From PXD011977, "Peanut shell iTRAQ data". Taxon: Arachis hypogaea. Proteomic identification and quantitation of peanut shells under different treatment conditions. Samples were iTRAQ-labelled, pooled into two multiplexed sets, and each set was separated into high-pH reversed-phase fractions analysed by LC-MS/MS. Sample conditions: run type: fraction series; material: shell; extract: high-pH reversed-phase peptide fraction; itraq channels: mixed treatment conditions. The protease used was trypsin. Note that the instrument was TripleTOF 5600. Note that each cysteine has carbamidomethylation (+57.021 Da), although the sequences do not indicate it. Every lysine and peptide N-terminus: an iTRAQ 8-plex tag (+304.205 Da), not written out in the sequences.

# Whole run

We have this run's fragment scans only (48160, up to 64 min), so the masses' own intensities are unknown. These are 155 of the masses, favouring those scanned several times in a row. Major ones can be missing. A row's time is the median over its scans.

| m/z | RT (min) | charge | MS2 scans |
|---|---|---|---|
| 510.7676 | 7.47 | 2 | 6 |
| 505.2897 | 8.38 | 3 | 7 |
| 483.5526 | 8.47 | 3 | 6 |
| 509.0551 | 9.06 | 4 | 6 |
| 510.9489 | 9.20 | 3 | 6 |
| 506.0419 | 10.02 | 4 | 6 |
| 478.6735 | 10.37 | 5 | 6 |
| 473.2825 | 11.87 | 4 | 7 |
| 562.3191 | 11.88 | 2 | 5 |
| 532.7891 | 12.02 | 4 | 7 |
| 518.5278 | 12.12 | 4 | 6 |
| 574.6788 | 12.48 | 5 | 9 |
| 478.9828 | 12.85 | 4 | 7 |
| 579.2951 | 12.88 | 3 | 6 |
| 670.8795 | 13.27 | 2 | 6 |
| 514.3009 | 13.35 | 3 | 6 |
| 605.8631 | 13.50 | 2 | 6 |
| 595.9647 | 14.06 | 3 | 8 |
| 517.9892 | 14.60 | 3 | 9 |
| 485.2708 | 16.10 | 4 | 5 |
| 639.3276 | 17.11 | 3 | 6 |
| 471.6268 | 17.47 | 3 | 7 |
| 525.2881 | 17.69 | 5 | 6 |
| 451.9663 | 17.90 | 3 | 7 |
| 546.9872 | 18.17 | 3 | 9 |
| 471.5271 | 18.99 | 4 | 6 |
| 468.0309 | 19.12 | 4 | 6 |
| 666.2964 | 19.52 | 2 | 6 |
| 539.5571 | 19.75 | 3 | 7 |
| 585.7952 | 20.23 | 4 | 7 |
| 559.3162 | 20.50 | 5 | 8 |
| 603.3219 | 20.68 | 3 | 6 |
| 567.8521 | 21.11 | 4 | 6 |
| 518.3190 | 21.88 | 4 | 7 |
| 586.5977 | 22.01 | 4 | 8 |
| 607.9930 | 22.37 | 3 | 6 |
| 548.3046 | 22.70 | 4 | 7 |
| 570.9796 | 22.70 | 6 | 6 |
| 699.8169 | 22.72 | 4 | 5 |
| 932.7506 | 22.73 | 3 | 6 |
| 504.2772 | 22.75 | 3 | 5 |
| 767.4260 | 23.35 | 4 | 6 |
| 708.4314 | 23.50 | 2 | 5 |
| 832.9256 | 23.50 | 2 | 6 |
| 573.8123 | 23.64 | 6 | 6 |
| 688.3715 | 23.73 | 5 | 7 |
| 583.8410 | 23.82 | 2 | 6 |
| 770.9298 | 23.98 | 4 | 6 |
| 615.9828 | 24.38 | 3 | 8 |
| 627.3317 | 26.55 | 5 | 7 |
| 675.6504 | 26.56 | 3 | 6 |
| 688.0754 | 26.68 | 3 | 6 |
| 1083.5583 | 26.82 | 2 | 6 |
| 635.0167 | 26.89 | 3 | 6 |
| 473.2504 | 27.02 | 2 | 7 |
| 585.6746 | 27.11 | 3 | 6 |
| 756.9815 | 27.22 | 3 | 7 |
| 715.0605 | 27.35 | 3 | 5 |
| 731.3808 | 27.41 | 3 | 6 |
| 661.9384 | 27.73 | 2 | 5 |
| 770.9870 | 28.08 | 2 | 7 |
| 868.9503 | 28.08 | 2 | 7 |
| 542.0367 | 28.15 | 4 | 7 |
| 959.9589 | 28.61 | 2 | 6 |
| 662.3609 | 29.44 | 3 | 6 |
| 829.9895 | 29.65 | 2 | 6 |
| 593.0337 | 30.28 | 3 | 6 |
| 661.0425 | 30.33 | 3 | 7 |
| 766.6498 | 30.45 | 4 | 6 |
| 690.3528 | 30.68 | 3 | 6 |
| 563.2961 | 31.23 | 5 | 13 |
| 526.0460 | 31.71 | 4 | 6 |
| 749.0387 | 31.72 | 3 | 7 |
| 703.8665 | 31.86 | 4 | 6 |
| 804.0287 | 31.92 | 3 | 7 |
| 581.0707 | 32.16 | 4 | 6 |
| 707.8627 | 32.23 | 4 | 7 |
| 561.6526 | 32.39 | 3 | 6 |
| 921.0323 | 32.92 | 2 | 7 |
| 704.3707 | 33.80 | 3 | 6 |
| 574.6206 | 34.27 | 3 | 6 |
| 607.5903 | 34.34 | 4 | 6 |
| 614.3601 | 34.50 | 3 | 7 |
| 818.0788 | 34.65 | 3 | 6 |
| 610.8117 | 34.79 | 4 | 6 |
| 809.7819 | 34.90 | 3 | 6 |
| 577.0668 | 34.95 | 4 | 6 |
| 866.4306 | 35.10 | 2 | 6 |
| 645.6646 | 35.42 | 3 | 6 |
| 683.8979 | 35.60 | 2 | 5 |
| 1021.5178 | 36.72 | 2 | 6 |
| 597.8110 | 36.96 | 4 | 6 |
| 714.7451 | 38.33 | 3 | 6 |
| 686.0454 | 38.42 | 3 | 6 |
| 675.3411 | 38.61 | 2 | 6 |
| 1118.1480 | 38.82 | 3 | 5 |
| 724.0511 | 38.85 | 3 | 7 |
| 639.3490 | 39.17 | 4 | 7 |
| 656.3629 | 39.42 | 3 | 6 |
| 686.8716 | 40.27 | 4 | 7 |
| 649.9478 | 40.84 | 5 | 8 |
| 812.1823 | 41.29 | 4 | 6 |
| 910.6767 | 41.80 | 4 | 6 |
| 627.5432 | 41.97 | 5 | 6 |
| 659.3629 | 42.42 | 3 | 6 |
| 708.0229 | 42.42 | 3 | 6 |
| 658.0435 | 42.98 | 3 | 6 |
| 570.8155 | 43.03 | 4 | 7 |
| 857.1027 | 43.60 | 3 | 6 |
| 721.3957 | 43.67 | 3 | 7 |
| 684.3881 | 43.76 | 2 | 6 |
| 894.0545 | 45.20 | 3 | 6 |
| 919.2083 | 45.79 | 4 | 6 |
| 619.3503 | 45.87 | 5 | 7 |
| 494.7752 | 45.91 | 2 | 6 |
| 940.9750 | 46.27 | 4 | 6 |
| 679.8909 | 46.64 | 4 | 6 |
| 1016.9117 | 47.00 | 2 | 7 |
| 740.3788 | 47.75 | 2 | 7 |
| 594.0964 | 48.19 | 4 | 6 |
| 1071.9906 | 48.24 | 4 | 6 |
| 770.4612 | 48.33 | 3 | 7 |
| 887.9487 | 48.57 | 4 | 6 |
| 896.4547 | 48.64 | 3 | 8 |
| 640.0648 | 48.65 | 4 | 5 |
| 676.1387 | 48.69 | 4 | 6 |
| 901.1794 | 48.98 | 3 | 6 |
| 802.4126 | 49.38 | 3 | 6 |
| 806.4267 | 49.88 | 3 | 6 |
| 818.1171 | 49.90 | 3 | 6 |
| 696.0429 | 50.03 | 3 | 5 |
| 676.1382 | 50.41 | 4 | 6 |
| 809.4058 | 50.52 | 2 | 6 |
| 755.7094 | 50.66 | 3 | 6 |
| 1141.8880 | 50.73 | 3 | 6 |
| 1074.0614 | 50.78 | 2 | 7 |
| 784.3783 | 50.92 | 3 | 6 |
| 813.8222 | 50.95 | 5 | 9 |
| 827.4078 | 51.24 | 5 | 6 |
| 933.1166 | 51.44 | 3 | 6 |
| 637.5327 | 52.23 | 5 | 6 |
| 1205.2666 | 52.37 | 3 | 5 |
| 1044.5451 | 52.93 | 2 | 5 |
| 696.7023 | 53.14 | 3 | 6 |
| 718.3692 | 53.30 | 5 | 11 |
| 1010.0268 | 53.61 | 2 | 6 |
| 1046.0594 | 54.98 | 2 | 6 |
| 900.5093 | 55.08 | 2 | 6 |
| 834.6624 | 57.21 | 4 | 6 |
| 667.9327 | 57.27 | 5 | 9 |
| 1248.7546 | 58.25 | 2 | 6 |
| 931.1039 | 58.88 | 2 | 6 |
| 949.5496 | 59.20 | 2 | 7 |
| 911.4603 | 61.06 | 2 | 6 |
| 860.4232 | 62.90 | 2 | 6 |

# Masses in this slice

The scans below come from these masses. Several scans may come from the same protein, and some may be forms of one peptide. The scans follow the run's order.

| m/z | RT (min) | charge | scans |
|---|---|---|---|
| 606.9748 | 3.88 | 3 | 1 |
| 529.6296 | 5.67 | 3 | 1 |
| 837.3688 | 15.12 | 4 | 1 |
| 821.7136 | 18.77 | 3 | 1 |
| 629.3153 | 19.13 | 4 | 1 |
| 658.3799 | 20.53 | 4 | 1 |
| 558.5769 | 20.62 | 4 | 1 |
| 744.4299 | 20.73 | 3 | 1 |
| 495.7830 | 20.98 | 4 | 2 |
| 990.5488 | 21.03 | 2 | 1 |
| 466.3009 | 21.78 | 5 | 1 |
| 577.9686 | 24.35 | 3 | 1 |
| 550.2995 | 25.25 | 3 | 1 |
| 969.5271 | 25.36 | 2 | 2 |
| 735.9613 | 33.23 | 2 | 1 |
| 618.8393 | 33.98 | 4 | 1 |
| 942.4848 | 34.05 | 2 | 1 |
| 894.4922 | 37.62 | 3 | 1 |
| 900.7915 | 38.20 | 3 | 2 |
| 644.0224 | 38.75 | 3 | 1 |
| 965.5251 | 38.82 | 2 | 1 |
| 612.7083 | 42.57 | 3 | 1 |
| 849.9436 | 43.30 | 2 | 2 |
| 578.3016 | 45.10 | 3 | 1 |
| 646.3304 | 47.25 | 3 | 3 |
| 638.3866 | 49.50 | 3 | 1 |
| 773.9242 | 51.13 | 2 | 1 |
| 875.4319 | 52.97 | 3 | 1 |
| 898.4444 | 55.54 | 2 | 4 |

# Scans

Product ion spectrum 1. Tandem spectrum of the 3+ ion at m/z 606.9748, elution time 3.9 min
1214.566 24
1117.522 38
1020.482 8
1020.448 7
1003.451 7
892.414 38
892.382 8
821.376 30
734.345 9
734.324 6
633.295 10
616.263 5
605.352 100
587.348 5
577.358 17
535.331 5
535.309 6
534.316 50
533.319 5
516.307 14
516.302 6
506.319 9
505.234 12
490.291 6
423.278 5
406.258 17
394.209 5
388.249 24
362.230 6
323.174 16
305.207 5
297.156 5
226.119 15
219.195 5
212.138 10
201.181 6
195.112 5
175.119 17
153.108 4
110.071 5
Assignment: TQAPPQASTQSQDR - 99%
Protein: Phosphoserine aminotransferase (Ahy_Scaffold1g107191, A0A444WUY4)
Fragment assignments:
b3: 605.352
b2: 534.316
y10: 1117.522
y8: 892.414
y7: 821.376
y11: 1214.566
b1: 406.258
y1: 175.119
a3: 577.358
int PPQ: 323.174
int PQ: 226.119
b2-H2O: 516.307
y4: 505.234
y5: 633.295
y6: 734.345
a2: 506.319
y9: 1020.482
y9-NH3: 1003.451
b3-H2O: 587.348
int QAPP: 394.209
int PP: 195.112
y5-NH3: 616.263
int QAP: 297.156

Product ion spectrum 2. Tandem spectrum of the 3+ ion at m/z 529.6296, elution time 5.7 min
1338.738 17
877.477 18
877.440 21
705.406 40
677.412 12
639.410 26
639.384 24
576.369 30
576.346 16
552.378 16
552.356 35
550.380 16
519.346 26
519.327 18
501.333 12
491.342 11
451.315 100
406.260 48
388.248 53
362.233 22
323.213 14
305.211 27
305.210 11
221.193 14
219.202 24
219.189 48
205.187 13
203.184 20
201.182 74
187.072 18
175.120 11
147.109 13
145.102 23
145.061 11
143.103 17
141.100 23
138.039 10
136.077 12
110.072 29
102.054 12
Assignment: TLGEN[+0.9840]GASTK - 85%; else TLGENGASTK via the M+1 peak - 10%
Protein: Glycosyltransferase (Ahy_A02g009745, A0A445EHW0)
Fragment assignments (first sequence):
y1: 451.315
b1: 406.260
b4: 705.406
y2: 552.356
b3: 576.369
intact tag: 305.211
y3: 639.410
b2: 519.346
b6: 877.440
a4: 677.412
b2-H2O: 501.333
Imm-E: 102.054
a2: 491.342

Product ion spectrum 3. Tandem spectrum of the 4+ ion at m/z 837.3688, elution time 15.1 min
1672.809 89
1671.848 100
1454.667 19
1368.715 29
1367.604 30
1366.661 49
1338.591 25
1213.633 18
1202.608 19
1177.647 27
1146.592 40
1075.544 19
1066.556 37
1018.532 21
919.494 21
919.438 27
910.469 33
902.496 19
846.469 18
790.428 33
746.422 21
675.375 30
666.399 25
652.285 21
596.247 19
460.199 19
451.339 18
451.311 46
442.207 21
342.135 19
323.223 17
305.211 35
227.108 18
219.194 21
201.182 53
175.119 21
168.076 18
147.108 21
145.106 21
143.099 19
Assignment: NQQAVSEGSQVSMQDDPSASQTDQSMMR - 60%
Protein: DUF7725 domain-containing protein (Ahy_B10g103801, A0A444X467), if the peptide is right
Fragment assignments:
intact tag: 305.211
b3: 675.375
y12: 1338.591
y1: 175.119
y5: 652.285
b4: 746.422

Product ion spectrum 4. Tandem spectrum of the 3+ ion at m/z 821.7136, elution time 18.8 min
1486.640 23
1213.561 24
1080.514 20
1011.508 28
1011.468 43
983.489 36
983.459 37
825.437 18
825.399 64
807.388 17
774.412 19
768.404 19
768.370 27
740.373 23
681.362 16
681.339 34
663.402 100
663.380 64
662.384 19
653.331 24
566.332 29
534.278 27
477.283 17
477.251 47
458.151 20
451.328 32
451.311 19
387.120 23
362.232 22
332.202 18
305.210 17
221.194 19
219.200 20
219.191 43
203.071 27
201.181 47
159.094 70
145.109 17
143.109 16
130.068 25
Assignment: GDGFSGWSDSDAADQPDK - 99%
Protein: SLH domain-containing protein (Ahy_B05g073956, A0A444YXI4)
Fragment assignments:
y3: 663.402
Imm-W: 159.094
b6: 825.399
b2: 477.251
b7: 1011.468
y2: 566.332
b3: 534.278
b5: 768.370
b9: 1213.561
b12: 1486.640
b1: 362.232
b8-H2O: 1080.514
y1: 451.311
y4-NH3: 774.412
y3 2+: 332.202
b6-H2O: 807.388
intact tag: 305.210
b4: 681.362

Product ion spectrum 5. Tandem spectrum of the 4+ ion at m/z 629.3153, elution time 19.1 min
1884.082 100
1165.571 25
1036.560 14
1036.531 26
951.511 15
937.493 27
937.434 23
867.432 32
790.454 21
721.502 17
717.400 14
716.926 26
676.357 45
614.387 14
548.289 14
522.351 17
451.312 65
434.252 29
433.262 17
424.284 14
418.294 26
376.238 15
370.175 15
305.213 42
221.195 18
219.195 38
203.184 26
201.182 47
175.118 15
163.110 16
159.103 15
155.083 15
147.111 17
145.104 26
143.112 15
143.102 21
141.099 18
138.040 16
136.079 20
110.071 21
Assignment: ENQFNVEPGNTLDDDAK - 99%
Protein: SLH domain-containing protein (Ahy_B05g073956, A0A444YXI4)
Fragment assignments:
y1: 451.312
b3: 676.357
intact tag: 305.213
y5: 867.432
b1: 434.252
b6: 1036.531
b7: 1165.571
y2: 522.351
b2: 548.289

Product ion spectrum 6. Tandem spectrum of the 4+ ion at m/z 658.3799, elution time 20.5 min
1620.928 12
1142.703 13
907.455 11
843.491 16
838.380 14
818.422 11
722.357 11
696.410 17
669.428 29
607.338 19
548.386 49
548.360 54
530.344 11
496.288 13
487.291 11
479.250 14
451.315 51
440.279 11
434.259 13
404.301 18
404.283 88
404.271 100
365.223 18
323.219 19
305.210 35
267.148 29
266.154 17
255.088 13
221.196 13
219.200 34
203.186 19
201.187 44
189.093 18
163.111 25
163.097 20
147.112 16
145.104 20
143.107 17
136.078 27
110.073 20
Assignment: VPPAVNQVELHPQLQQPK - 90%
Protein: a variant or close relative of NADP-dependent oxidoreductase domain-containing protein (Ahy_B02g060791, A0A445AJC3)
Fragment assignments:
b1: 404.283
y1: 451.315
b4: 669.428
Imm-H: 110.073
int PPAV: 365.223
y7: 1142.703
y11: 1620.928

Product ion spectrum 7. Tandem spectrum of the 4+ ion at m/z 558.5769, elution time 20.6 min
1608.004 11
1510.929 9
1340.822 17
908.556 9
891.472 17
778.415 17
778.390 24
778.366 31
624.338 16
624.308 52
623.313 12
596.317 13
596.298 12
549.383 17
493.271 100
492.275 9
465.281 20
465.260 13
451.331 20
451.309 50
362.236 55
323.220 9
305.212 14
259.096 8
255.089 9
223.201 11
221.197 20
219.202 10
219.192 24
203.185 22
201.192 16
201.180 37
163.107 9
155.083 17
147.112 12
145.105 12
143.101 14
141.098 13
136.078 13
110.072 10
Assignment: GMMPGIQDTLKK - 99%
Protein: Ferredoxin--NADP reductase, chloroplastic (Ahy_B04g069861, A0A444ZDS3)
Fragment assignments:
b2: 493.271
b1: 362.236
b3: 624.308
b5: 778.390
a2: 465.281
int PG: 155.083
y6: 1340.822
y4 2+: 549.383
b6: 891.472
intact tag: 305.212
a3: 596.317
y9: 1608.004
y8: 1510.929

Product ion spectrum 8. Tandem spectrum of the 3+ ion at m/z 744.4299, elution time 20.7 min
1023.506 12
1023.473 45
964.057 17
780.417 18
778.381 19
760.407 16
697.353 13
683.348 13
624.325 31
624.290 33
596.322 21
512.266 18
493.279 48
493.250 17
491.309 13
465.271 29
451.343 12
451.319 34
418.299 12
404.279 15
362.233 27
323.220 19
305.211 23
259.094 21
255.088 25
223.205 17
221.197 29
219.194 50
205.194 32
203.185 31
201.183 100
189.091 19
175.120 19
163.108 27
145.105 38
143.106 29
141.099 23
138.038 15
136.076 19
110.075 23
The same neutral mass as scan 7, at another charge and at about the same time. Shared peaks include scan 7's b1, b2 and b5.
Assignment: GMMPGIQDTLKK - 90%
Protein: Ferredoxin--NADP reductase, chloroplastic (Ahy_B04g069861, A0A444ZDS3)
Fragment assignments:
b2: 493.279
y1: 451.319
b3: 624.325
a2: 465.271
b1: 362.233
intact tag: 305.211
a3: 596.322
b5: 778.381

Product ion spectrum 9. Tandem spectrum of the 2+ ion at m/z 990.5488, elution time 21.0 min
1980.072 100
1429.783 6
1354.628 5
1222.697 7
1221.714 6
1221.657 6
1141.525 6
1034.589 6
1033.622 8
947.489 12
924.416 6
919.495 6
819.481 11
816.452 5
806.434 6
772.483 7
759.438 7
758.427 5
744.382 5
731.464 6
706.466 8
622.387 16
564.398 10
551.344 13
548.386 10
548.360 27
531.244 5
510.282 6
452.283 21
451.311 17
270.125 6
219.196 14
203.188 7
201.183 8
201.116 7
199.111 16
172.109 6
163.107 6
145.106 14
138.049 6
Assignment: FVAHGMPTEAALK - 99%
Protein: P-type Ca(2+) transporter (Ahy_A06g026061, A0A445CJB1)
Fragment assignments:
b1: 452.283
y1: 451.311
b3: 622.387
b2: 551.344
b6: 947.489
y2: 564.398
y4: 706.466
y7: 1033.622
b4: 759.438
y9: 1221.657
y11: 1429.783
b5: 816.452

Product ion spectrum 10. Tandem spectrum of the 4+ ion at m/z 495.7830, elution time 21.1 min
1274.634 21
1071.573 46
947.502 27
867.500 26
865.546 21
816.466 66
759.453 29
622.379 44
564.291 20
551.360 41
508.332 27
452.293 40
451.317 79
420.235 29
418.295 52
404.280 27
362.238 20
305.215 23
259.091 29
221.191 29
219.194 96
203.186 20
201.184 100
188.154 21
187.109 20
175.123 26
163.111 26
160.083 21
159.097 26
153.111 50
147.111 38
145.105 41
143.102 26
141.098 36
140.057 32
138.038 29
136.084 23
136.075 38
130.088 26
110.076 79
The same neutral mass as scan 9, at another charge and at about the same time. Recurring here: that scan's b3, b4, b5, b6 and y1.
Assignment: FVAHGMPTEAALK - 98%
Protein: P-type Ca(2+) transporter (Ahy_A06g026061, A0A445CJB1)
Fragment assignments:
y1: 451.317
b5: 816.466
b3: 622.379
b2: 551.360
b4: 759.453
b6: 947.502
b9: 1274.634

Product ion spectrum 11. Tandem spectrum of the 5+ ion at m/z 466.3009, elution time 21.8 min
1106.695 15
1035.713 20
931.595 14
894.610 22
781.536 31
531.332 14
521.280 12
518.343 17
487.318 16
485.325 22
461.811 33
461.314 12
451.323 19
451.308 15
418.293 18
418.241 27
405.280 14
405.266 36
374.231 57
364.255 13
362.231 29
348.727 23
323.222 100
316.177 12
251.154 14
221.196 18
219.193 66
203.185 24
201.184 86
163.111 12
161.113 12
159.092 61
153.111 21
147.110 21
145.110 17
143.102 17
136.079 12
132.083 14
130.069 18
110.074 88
Assignment: AVKQAVQRQIPILVR - 30%
Protein: Symplekin (Ahy_B02g061196, A0A445AKJ8), if the peptide is right
Fragment assignments:
b4 2+: 518.343
b5: 1106.695

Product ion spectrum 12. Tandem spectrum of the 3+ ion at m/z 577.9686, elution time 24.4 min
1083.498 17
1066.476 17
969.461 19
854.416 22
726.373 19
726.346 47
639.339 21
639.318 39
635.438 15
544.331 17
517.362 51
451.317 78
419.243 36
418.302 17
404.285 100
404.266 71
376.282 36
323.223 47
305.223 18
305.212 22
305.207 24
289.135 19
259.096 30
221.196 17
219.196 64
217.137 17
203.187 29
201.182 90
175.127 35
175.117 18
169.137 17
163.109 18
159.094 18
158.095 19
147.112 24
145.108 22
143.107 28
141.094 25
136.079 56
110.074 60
Assignment: GASGRCISHGGGRR - 60%
Protein: WRKY19-like zinc finger domain-containing protein (Ahy_B03g064291, A0A444ZZA9), if the peptide is right
Fragment assignments:
Imm-H: 110.074
intact tag: 305.212
y6: 639.339
y7: 726.373
y1-NH3: 158.095
y1: 175.117

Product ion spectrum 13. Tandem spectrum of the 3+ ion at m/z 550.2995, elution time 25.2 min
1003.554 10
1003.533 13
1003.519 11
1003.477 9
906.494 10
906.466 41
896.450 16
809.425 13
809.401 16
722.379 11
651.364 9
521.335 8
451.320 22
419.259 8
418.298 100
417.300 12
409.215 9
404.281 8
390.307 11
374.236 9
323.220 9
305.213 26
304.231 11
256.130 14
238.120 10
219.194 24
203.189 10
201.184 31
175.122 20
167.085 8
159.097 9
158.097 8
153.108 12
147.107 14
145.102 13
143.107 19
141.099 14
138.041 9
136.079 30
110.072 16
Assignment: LMPPPSAIEYAR - 99%
Protein: histone acetyltransferase (Ahy_A03g011405, A0A445DQM7)
Fragment assignments:
b1: 418.298
y8: 906.466
Imm-Y: 136.079
intact tag: 305.213
y1: 175.122
int PSA: 256.130
y7: 809.425
y6: 722.379
y9: 1003.519
a1: 390.307
int PSA-H2O: 238.120
y3: 409.215
a2: 521.335

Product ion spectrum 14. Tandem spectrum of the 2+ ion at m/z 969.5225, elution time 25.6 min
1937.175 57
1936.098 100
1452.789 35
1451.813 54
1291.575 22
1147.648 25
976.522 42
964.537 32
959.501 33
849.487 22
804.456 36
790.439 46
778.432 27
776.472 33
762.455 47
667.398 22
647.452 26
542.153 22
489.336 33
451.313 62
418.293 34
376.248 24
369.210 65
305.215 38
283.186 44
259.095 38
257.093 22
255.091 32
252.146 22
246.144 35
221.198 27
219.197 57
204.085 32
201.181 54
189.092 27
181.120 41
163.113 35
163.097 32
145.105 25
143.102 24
Assignment: LAWDQMQNPVK - 65%; else AVSQARARSLCSATR - 5%
Protein: Uncharacterized protein (Ahy_B02g057358, A0A445ABV9), if the peptide is right
Fragment assignments (first sequence):
y1: 451.313
b4: 790.439
b1: 418.293
b2: 489.336
y3: 647.452

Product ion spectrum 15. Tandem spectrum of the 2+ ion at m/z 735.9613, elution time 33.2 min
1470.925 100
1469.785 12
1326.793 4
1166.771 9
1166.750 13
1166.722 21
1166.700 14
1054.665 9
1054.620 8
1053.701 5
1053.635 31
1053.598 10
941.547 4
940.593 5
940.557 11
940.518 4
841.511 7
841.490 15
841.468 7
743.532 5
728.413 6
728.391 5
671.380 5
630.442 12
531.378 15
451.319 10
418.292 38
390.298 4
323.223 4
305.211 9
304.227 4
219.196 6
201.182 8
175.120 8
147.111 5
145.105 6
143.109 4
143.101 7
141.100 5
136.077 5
Assignment: ILVLGPTGAIGR - 99%
Protein: NmrA-like domain-containing protein (Ahy_Scaffold1g106741, A0A444WRT8)
Fragment assignments:
precursor: 1470.925
b1: 418.292
y11: 1053.635
b2: 531.378
y9: 841.490
b3: 630.442
y10: 940.557
intact tag: 305.211
y1: 175.120
y8: 728.413
b4: 743.532
y7: 671.380
a1: 390.298

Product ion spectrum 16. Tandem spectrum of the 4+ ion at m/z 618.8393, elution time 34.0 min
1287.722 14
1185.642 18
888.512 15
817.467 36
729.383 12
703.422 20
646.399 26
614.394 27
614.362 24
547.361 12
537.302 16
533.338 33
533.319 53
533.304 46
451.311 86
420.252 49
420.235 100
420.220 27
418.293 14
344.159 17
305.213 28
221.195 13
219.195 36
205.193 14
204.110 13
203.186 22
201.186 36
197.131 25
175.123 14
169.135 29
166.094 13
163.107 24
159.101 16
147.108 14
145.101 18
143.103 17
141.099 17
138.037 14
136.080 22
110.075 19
Assignment: DLIGNAQGLTPVM[+15.9949]LDYK - 99%
Protein: Phosphoserine aminotransferase (Ahy_Scaffold1g107191, A0A444WUY4)
Fragment assignments:
b1: 420.235
y1: 451.311
b2: 533.319
b5: 817.467
intact tag: 305.213
y2: 614.394
b3: 646.399
b4: 703.422
y7: 1185.642
int PVM[+15.9949]: 344.159
b6: 888.512
b10: 1287.722

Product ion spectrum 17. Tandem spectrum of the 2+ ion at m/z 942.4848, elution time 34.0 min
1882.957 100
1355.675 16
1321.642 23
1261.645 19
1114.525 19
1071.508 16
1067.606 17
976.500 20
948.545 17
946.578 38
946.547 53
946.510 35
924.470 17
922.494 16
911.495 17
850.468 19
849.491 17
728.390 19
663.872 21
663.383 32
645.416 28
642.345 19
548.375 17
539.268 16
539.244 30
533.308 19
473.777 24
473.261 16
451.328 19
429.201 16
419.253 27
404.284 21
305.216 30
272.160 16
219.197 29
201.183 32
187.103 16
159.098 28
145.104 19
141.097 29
Assignment: NISTDDIVGQTFNR - 45%
Protein: histone acetyltransferase (Ahy_A10g047292, A0A445B250), if the peptide is right
Fragment assignments:
b1: 419.253

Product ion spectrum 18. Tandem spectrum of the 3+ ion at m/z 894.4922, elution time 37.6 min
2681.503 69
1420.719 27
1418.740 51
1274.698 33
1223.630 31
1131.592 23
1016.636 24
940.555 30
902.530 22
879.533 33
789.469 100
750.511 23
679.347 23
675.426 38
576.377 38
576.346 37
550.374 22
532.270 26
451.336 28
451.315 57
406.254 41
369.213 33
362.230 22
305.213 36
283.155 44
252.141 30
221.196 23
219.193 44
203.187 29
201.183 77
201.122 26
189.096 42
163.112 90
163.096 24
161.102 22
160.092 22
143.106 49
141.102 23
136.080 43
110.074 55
Assignment: TLGVNLISGDLYDHESLVK - 90%
Protein: a variant or close relative of NmrA-like domain-containing protein (Ahy_Scaffold1g106741, A0A444WRT8)
Fragment assignments:
b5: 789.469
y1: 451.315
Imm-H: 110.074
b1: 406.254
b4: 675.426
b10: 1274.698
y5: 879.533
y4: 750.511
y2: 550.374

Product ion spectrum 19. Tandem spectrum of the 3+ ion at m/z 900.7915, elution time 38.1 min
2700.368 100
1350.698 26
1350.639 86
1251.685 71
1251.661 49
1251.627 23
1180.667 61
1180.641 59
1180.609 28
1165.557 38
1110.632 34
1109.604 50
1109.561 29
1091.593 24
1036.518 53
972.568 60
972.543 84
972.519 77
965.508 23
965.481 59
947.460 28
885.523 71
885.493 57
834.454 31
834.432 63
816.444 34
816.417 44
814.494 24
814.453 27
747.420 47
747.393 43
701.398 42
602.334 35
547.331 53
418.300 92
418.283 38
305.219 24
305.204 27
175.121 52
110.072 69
Assignment: IEAESMAENAVAAHSALVAQVER - 99%
Protein: SLH domain-containing protein (Ahy_B05g073956, A0A444YXI4)
Fragment assignments:
b1: 418.300
b10: 1350.639
y9: 972.543
y12: 1251.685
y8: 885.523
Imm-H: 110.072
b6: 965.481
y11: 1180.641
b7: 1036.518
b2: 547.331
y1: 175.121
y10: 1109.604
b4: 747.420
y6: 701.398
b8: 1165.557
y5: 602.334
b5-H2O: 816.444
b5: 834.454
precursor 2+: 1350.698
y7: 814.494
y10-H2O: 1091.593

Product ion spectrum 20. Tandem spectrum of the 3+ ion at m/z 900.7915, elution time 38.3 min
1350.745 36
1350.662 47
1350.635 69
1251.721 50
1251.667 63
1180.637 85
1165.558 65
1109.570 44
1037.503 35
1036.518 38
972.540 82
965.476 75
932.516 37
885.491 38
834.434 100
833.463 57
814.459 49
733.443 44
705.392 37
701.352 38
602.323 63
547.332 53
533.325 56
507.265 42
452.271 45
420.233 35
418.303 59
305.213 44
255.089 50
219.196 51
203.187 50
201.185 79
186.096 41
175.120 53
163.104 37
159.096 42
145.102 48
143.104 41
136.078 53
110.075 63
Same precursor as scan 19 and at about the same time. Shared peaks include that scan's b7, b8, b10, y1, y5, y9, y11 and y12.
Assignment: IEAESMAENAVAAHSALVAQVER - 98%
Protein: SLH domain-containing protein (Ahy_B05g073956, A0A444YXI4)
Fragment assignments:
b5: 834.434
y11: 1180.637
y9: 972.540
b6: 965.476
b8: 1165.558
y5: 602.323
y12: 1251.667
b1: 418.303
y1: 175.120
b2: 547.332
y7: 814.459
b10: 1350.662
intact tag: 305.213
b7: 1036.518
y13: 1350.745

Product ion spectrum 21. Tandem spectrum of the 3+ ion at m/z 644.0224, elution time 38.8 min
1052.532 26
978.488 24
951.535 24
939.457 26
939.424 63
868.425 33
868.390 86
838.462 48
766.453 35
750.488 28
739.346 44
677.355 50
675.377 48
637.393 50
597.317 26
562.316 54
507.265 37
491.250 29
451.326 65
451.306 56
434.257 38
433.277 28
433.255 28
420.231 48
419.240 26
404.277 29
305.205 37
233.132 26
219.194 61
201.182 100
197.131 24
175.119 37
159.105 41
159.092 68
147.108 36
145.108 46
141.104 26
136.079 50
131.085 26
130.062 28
Assignment: DSMTEALQLWK - 99%
Protein: TOG domain-containing protein (Ahy_B01g051489, A0A445ALY6)
Fragment assignments:
b5: 868.390
Imm-W: 159.092
y1: 451.326
b6: 939.424
y2: 637.393
b1: 420.231
b4: 739.346
b2: 507.265
y3: 750.488
b7: 1052.532

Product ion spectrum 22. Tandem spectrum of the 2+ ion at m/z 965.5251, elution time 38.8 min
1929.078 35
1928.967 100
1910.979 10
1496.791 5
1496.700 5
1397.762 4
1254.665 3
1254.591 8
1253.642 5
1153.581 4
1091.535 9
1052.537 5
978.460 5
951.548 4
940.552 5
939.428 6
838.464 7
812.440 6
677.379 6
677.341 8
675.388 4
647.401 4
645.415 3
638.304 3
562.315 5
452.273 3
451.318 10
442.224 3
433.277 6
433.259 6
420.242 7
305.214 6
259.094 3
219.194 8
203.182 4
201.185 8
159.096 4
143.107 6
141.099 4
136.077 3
The same neutral mass as scan 21, in a different charge state and at about the same time. Shared peaks include that scan's b1, b6, b7 and y1.
Assignment: DSMTEALQLWK - 90%
Protein: TOG domain-containing protein (Ahy_B01g051489, A0A445ALY6)
Fragment assignments:
y1: 451.318
b1: 420.242
intact tag: 305.214
b6: 939.428
b7: 1052.537
b3: 638.304

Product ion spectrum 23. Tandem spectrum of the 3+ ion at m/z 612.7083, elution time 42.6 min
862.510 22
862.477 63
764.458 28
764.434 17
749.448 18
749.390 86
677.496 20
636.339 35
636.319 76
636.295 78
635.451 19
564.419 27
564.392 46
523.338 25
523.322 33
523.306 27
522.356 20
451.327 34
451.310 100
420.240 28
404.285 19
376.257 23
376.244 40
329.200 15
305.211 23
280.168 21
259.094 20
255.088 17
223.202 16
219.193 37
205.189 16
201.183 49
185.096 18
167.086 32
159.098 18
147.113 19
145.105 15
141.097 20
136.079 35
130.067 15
Assignment: DTDLLPSLILK - 99%
Protein: (+)-neomenthol dehydrogenase (Ahy_A02g009446, A0A445EH43)
Fragment assignments:
y1: 451.310
b4: 749.390
b3: 636.319
b5: 862.477
y2: 564.392
b1: 420.240
intact tag: 305.211
y3: 677.496

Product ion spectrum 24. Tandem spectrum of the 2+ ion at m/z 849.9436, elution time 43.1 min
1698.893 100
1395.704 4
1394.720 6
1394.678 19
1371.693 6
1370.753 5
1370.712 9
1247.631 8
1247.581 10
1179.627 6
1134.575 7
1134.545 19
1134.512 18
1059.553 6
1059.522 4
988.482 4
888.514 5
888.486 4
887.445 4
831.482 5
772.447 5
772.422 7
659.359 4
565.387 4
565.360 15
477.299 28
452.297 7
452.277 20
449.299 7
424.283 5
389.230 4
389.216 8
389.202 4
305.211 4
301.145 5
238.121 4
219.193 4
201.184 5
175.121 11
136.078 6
Assignment: FLPSEFGLDVDR - 90%
Protein: a variant or close relative of NmrA-like domain-containing protein (Ahy_Scaffold1g106741, A0A444WRT8)
Fragment assignments:
b1: 452.277
y10: 1134.545
b2: 565.360
y1: 175.121
y3: 389.216
y11: 1247.631
a1: 424.283

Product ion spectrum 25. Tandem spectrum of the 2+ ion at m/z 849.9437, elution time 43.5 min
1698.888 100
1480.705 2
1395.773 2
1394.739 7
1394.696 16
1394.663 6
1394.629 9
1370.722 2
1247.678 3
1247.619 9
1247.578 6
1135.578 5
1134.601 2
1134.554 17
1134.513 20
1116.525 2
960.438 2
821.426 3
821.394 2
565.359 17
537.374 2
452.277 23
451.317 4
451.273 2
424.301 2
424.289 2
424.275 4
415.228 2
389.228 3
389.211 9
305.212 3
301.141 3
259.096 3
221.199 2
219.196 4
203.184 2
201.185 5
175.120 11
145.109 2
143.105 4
Same precursor as scan 24 and at about the same time. Recurring here: that scan's b1, b2, y1, y3, y10 and y11.
Assignment: FLPSEFGLDVDR - 90%
Protein: a variant or close relative of NmrA-like domain-containing protein (Ahy_Scaffold1g106741, A0A444WRT8)
Fragment assignments:
precursor: 1698.888
b1: 452.277
y10: 1134.554
b2: 565.359
y1: 175.120
y11: 1247.619
y3: 389.211
y7: 821.426
intact tag: 305.212
a2: 537.374
a1: 424.289
y10-H2O: 1116.525

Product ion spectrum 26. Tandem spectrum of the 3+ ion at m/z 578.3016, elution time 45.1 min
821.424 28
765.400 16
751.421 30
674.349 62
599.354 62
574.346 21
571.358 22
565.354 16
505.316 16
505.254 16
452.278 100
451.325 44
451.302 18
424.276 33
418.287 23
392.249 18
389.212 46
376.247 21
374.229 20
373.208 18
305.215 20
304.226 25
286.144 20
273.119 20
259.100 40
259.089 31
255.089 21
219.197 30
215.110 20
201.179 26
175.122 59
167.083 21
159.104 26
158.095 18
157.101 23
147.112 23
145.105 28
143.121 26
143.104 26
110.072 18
Assignment: FFPSEFGLDVDR - 90%
Protein: NmrA-like domain-containing protein (Ahy_Scaffold1g106741, A0A444WRT8)
Fragment assignments:
b1: 452.278
b2: 599.354
y6: 674.349
y1: 175.122
y3: 389.212
y7: 821.424
a2: 571.358
intact tag: 305.215
y2-NH3: 273.119
y1-NH3: 158.095

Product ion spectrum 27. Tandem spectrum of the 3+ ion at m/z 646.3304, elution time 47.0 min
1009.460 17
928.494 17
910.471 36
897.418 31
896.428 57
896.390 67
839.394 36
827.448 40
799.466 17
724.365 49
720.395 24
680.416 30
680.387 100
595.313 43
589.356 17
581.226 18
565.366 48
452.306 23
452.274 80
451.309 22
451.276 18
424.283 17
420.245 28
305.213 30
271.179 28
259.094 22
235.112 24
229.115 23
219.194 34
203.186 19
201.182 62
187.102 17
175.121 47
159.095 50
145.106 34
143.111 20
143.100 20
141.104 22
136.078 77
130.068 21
Assignment: FIDFTIGDESGYIR - 99%
Protein: La protein (Ahy_B10g104983, A0A444X700)
Fragment assignments:
b3: 680.387
b1: 452.274
Imm-Y: 136.078
y8: 896.428
y6: 724.365
b2: 565.366
y1: 175.121
y5: 595.313
b4: 827.448
y7: 839.394
intact tag: 305.213
y2-NH3: 271.179
a4: 799.466
a1: 424.283
b5: 928.494

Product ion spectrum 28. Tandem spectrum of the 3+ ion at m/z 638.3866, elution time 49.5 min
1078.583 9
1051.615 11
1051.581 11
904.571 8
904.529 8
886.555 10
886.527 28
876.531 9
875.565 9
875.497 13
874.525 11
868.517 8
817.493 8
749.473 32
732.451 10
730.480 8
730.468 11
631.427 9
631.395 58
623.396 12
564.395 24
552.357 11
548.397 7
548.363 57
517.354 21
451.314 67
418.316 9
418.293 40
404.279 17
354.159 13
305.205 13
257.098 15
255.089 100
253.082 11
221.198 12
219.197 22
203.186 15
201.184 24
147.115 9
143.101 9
Assignment: IVNVSSFLGQLK - 99%
Protein: (+)-neomenthol dehydrogenase (Ahy_A02g009446, A0A445EH43)
Fragment assignments:
y1: 451.314
b3: 631.395
b1: 418.293
y4: 749.473
b6-H2O: 886.527
y2: 564.395
b2: 517.354
b4: 730.468
y4-NH3: 732.451
a6: 876.531
b5: 817.493
b6: 904.529

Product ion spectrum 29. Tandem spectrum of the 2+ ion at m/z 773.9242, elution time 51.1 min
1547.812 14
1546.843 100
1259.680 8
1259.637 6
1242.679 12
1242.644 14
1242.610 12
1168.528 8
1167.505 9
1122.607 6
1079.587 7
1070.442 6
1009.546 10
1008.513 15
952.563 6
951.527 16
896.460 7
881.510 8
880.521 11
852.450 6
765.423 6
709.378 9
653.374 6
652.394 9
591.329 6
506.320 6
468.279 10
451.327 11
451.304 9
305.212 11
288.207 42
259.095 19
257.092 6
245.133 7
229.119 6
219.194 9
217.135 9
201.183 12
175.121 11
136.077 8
Assignment: unknown

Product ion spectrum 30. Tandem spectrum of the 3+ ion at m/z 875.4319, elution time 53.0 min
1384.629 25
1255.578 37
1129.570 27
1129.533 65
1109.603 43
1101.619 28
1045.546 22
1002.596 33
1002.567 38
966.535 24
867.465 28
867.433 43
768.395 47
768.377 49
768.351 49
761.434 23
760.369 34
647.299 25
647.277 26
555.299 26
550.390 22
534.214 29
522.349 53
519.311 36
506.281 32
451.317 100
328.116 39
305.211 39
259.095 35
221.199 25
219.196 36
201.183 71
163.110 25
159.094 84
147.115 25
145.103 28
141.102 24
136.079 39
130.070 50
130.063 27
Assignment: SNFDVFDWSIPDDLM[+15.9949]AK - 90%
Protein: NADP-dependent oxidoreductase domain-containing protein (Ahy_B02g060791, A0A445AJC3)
Fragment assignments:
y1: 451.317
Imm-W: 159.094
b7: 1129.533
y2: 522.349
b4: 768.377
y7: 1109.603
intact tag: 305.211
b2: 506.281
b5: 867.465
y7 2+: 555.299
b9-H2O: 1384.629

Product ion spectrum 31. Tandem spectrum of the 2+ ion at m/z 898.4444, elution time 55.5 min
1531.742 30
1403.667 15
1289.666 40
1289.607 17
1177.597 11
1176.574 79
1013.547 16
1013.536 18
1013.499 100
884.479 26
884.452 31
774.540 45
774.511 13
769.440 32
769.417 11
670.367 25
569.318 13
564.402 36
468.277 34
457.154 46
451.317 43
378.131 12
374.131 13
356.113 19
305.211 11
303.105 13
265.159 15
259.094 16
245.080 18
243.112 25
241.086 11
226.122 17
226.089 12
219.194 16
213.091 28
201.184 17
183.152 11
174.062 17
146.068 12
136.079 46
Assignment: YTTVDEYLNQFV - 99%
Protein: NmrA-like domain-containing protein (Ahy_Scaffold1g106741, A0A444WRT8)
Fragment assignments:
b6: 1013.499
b7: 1176.574
Imm-Y: 136.079
b8: 1289.666
b1: 468.277
b4: 769.440
b10: 1531.742
b5: 884.479
b3: 670.367
y2: 265.159
b2: 569.318
intact tag: 305.211

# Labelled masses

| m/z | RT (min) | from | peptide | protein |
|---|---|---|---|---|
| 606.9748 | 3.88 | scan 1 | TQAPPQASTQSQDR | Phosphoserine aminotransferase (A0A444WUY4) |
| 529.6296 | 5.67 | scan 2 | TLGEN[+0.9840]GASTK | Glycosyltransferase (A0A445EHW0) |
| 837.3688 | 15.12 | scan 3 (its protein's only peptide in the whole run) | NQQAVSEGSQVSMQDDPSASQTDQSMMR (uncertain) | DUF7725 domain-containing protein (A0A444X467), if the peptide is right (rests on one peptide) |
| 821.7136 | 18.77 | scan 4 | GDGFSGWSDSDAADQPDK | SLH domain-containing protein (A0A444YXI4) |
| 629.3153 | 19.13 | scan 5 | ENQFNVEPGNTLDDDAK | SLH domain-containing protein (A0A444YXI4) |
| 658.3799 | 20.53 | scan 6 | VPPAVNQVELHPQLQQPK | a variant or close relative of NADP-dependent oxidoreductase domain-containing protein (A0A445AJC3) |
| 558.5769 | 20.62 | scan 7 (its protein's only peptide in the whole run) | GMMPGIQDTLKK | Ferredoxin--NADP reductase, chloroplastic (A0A444ZDS3) (rests on one peptide) |
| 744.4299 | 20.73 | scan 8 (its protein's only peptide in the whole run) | GMMPGIQDTLKK | Ferredoxin--NADP reductase, chloroplastic (A0A444ZDS3) (rests on one peptide) |
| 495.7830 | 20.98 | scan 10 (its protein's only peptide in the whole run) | FVAHGMPTEAALK | P-type Ca(2+) transporter (A0A445CJB1) (rests on one peptide) |
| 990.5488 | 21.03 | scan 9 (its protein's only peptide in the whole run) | FVAHGMPTEAALK | P-type Ca(2+) transporter (A0A445CJB1) (rests on one peptide) |
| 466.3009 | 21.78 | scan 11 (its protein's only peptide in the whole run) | AVKQAVQRQIPILVR (only a guess) | Symplekin (A0A445AKJ8), if the peptide is right (rests on one peptide) |
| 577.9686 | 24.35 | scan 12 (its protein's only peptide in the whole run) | GASGRCISHGGGRR (uncertain) | WRKY19-like zinc finger domain-containing protein (A0A444ZZA9), if the peptide is right (rests on one peptide) |
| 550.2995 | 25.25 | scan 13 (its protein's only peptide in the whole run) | LMPPPSAIEYAR | histone acetyltransferase (A0A445DQM7) (rests on one peptide) |
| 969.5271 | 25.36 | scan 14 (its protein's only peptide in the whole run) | LAWDQMQNPVK (uncertain) | Uncharacterized protein (A0A445ABV9), if the peptide is right (rests on one peptide) |
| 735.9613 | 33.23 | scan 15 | ILVLGPTGAIGR | NmrA-like domain-containing protein (A0A444WRT8) |
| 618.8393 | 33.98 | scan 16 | DLIGNAQGLTPVM[+15.9949]LDYK | Phosphoserine aminotransferase (A0A444WUY4) |
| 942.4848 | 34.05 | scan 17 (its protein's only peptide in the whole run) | NISTDDIVGQTFNR (only a guess) | histone acetyltransferase (A0A445B250), if the peptide is right (rests on one peptide) |
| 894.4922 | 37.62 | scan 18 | TLGVNLISGDLYDHESLVK | a variant or close relative of NmrA-like domain-containing protein (A0A444WRT8) |
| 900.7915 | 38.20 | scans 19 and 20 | IEAESMAENAVAAHSALVAQVER | SLH domain-containing protein (A0A444YXI4) |
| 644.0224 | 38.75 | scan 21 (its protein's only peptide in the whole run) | DSMTEALQLWK | TOG domain-containing protein (A0A445ALY6) (rests on one peptide) |
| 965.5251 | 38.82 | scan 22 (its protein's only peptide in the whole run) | DSMTEALQLWK | TOG domain-containing protein (A0A445ALY6) (rests on one peptide) |
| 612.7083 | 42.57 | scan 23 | DTDLLPSLILK | (+)-neomenthol dehydrogenase (A0A445EH43) |
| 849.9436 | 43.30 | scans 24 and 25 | FLPSEFGLDVDR | a variant or close relative of NmrA-like domain-containing protein (A0A444WRT8) |
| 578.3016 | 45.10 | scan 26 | FFPSEFGLDVDR | NmrA-like domain-containing protein (A0A444WRT8) |
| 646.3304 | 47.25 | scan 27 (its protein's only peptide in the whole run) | FIDFTIGDESGYIR | La protein (A0A444X700) (rests on one peptide) |
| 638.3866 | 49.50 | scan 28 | IVNVSSFLGQLK | (+)-neomenthol dehydrogenase (A0A445EH43) |
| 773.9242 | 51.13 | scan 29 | unlabelled | - |
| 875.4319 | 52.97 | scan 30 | SNFDVFDWSIPDDLM[+15.9949]AK | NADP-dependent oxidoreductase domain-containing protein (A0A445AJC3) |
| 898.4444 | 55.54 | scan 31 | YTTVDEYLNQFV | NmrA-like domain-containing protein (A0A444WRT8) |

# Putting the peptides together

- Scans 1 and 16: 2 peptides of Phosphoserine aminotransferase (Ahy_Scaffold1g107191, A0A444WUY4). These scans cover residues 52-65 and 273-289 of its 423 residues.
- Scans 4, 5, 19 and 20: 3 peptides of SLH domain-containing protein (Ahy_B05g073956, A0A444YXI4). These scans cover residues 68-85, 277-293 and 645-667 of its 950 residues.
- Scans 6 and 30: 2 peptides of NADP-dependent oxidoreductase domain-containing protein (Ahy_B02g060791, A0A445AJC3) or of its close relatives.
- Scans 15, 18, 24, 25, 26 and 31: 5 peptides of NmrA-like domain-containing protein (Ahy_Scaffold1g106741, A0A444WRT8) or of its close relatives.
- Scans 23 and 28: 2 peptides of (+)-neomenthol dehydrogenase (Ahy_A02g009446, A0A445EH43). These scans cover residues 344-354 and 404-415 of its 540 residues.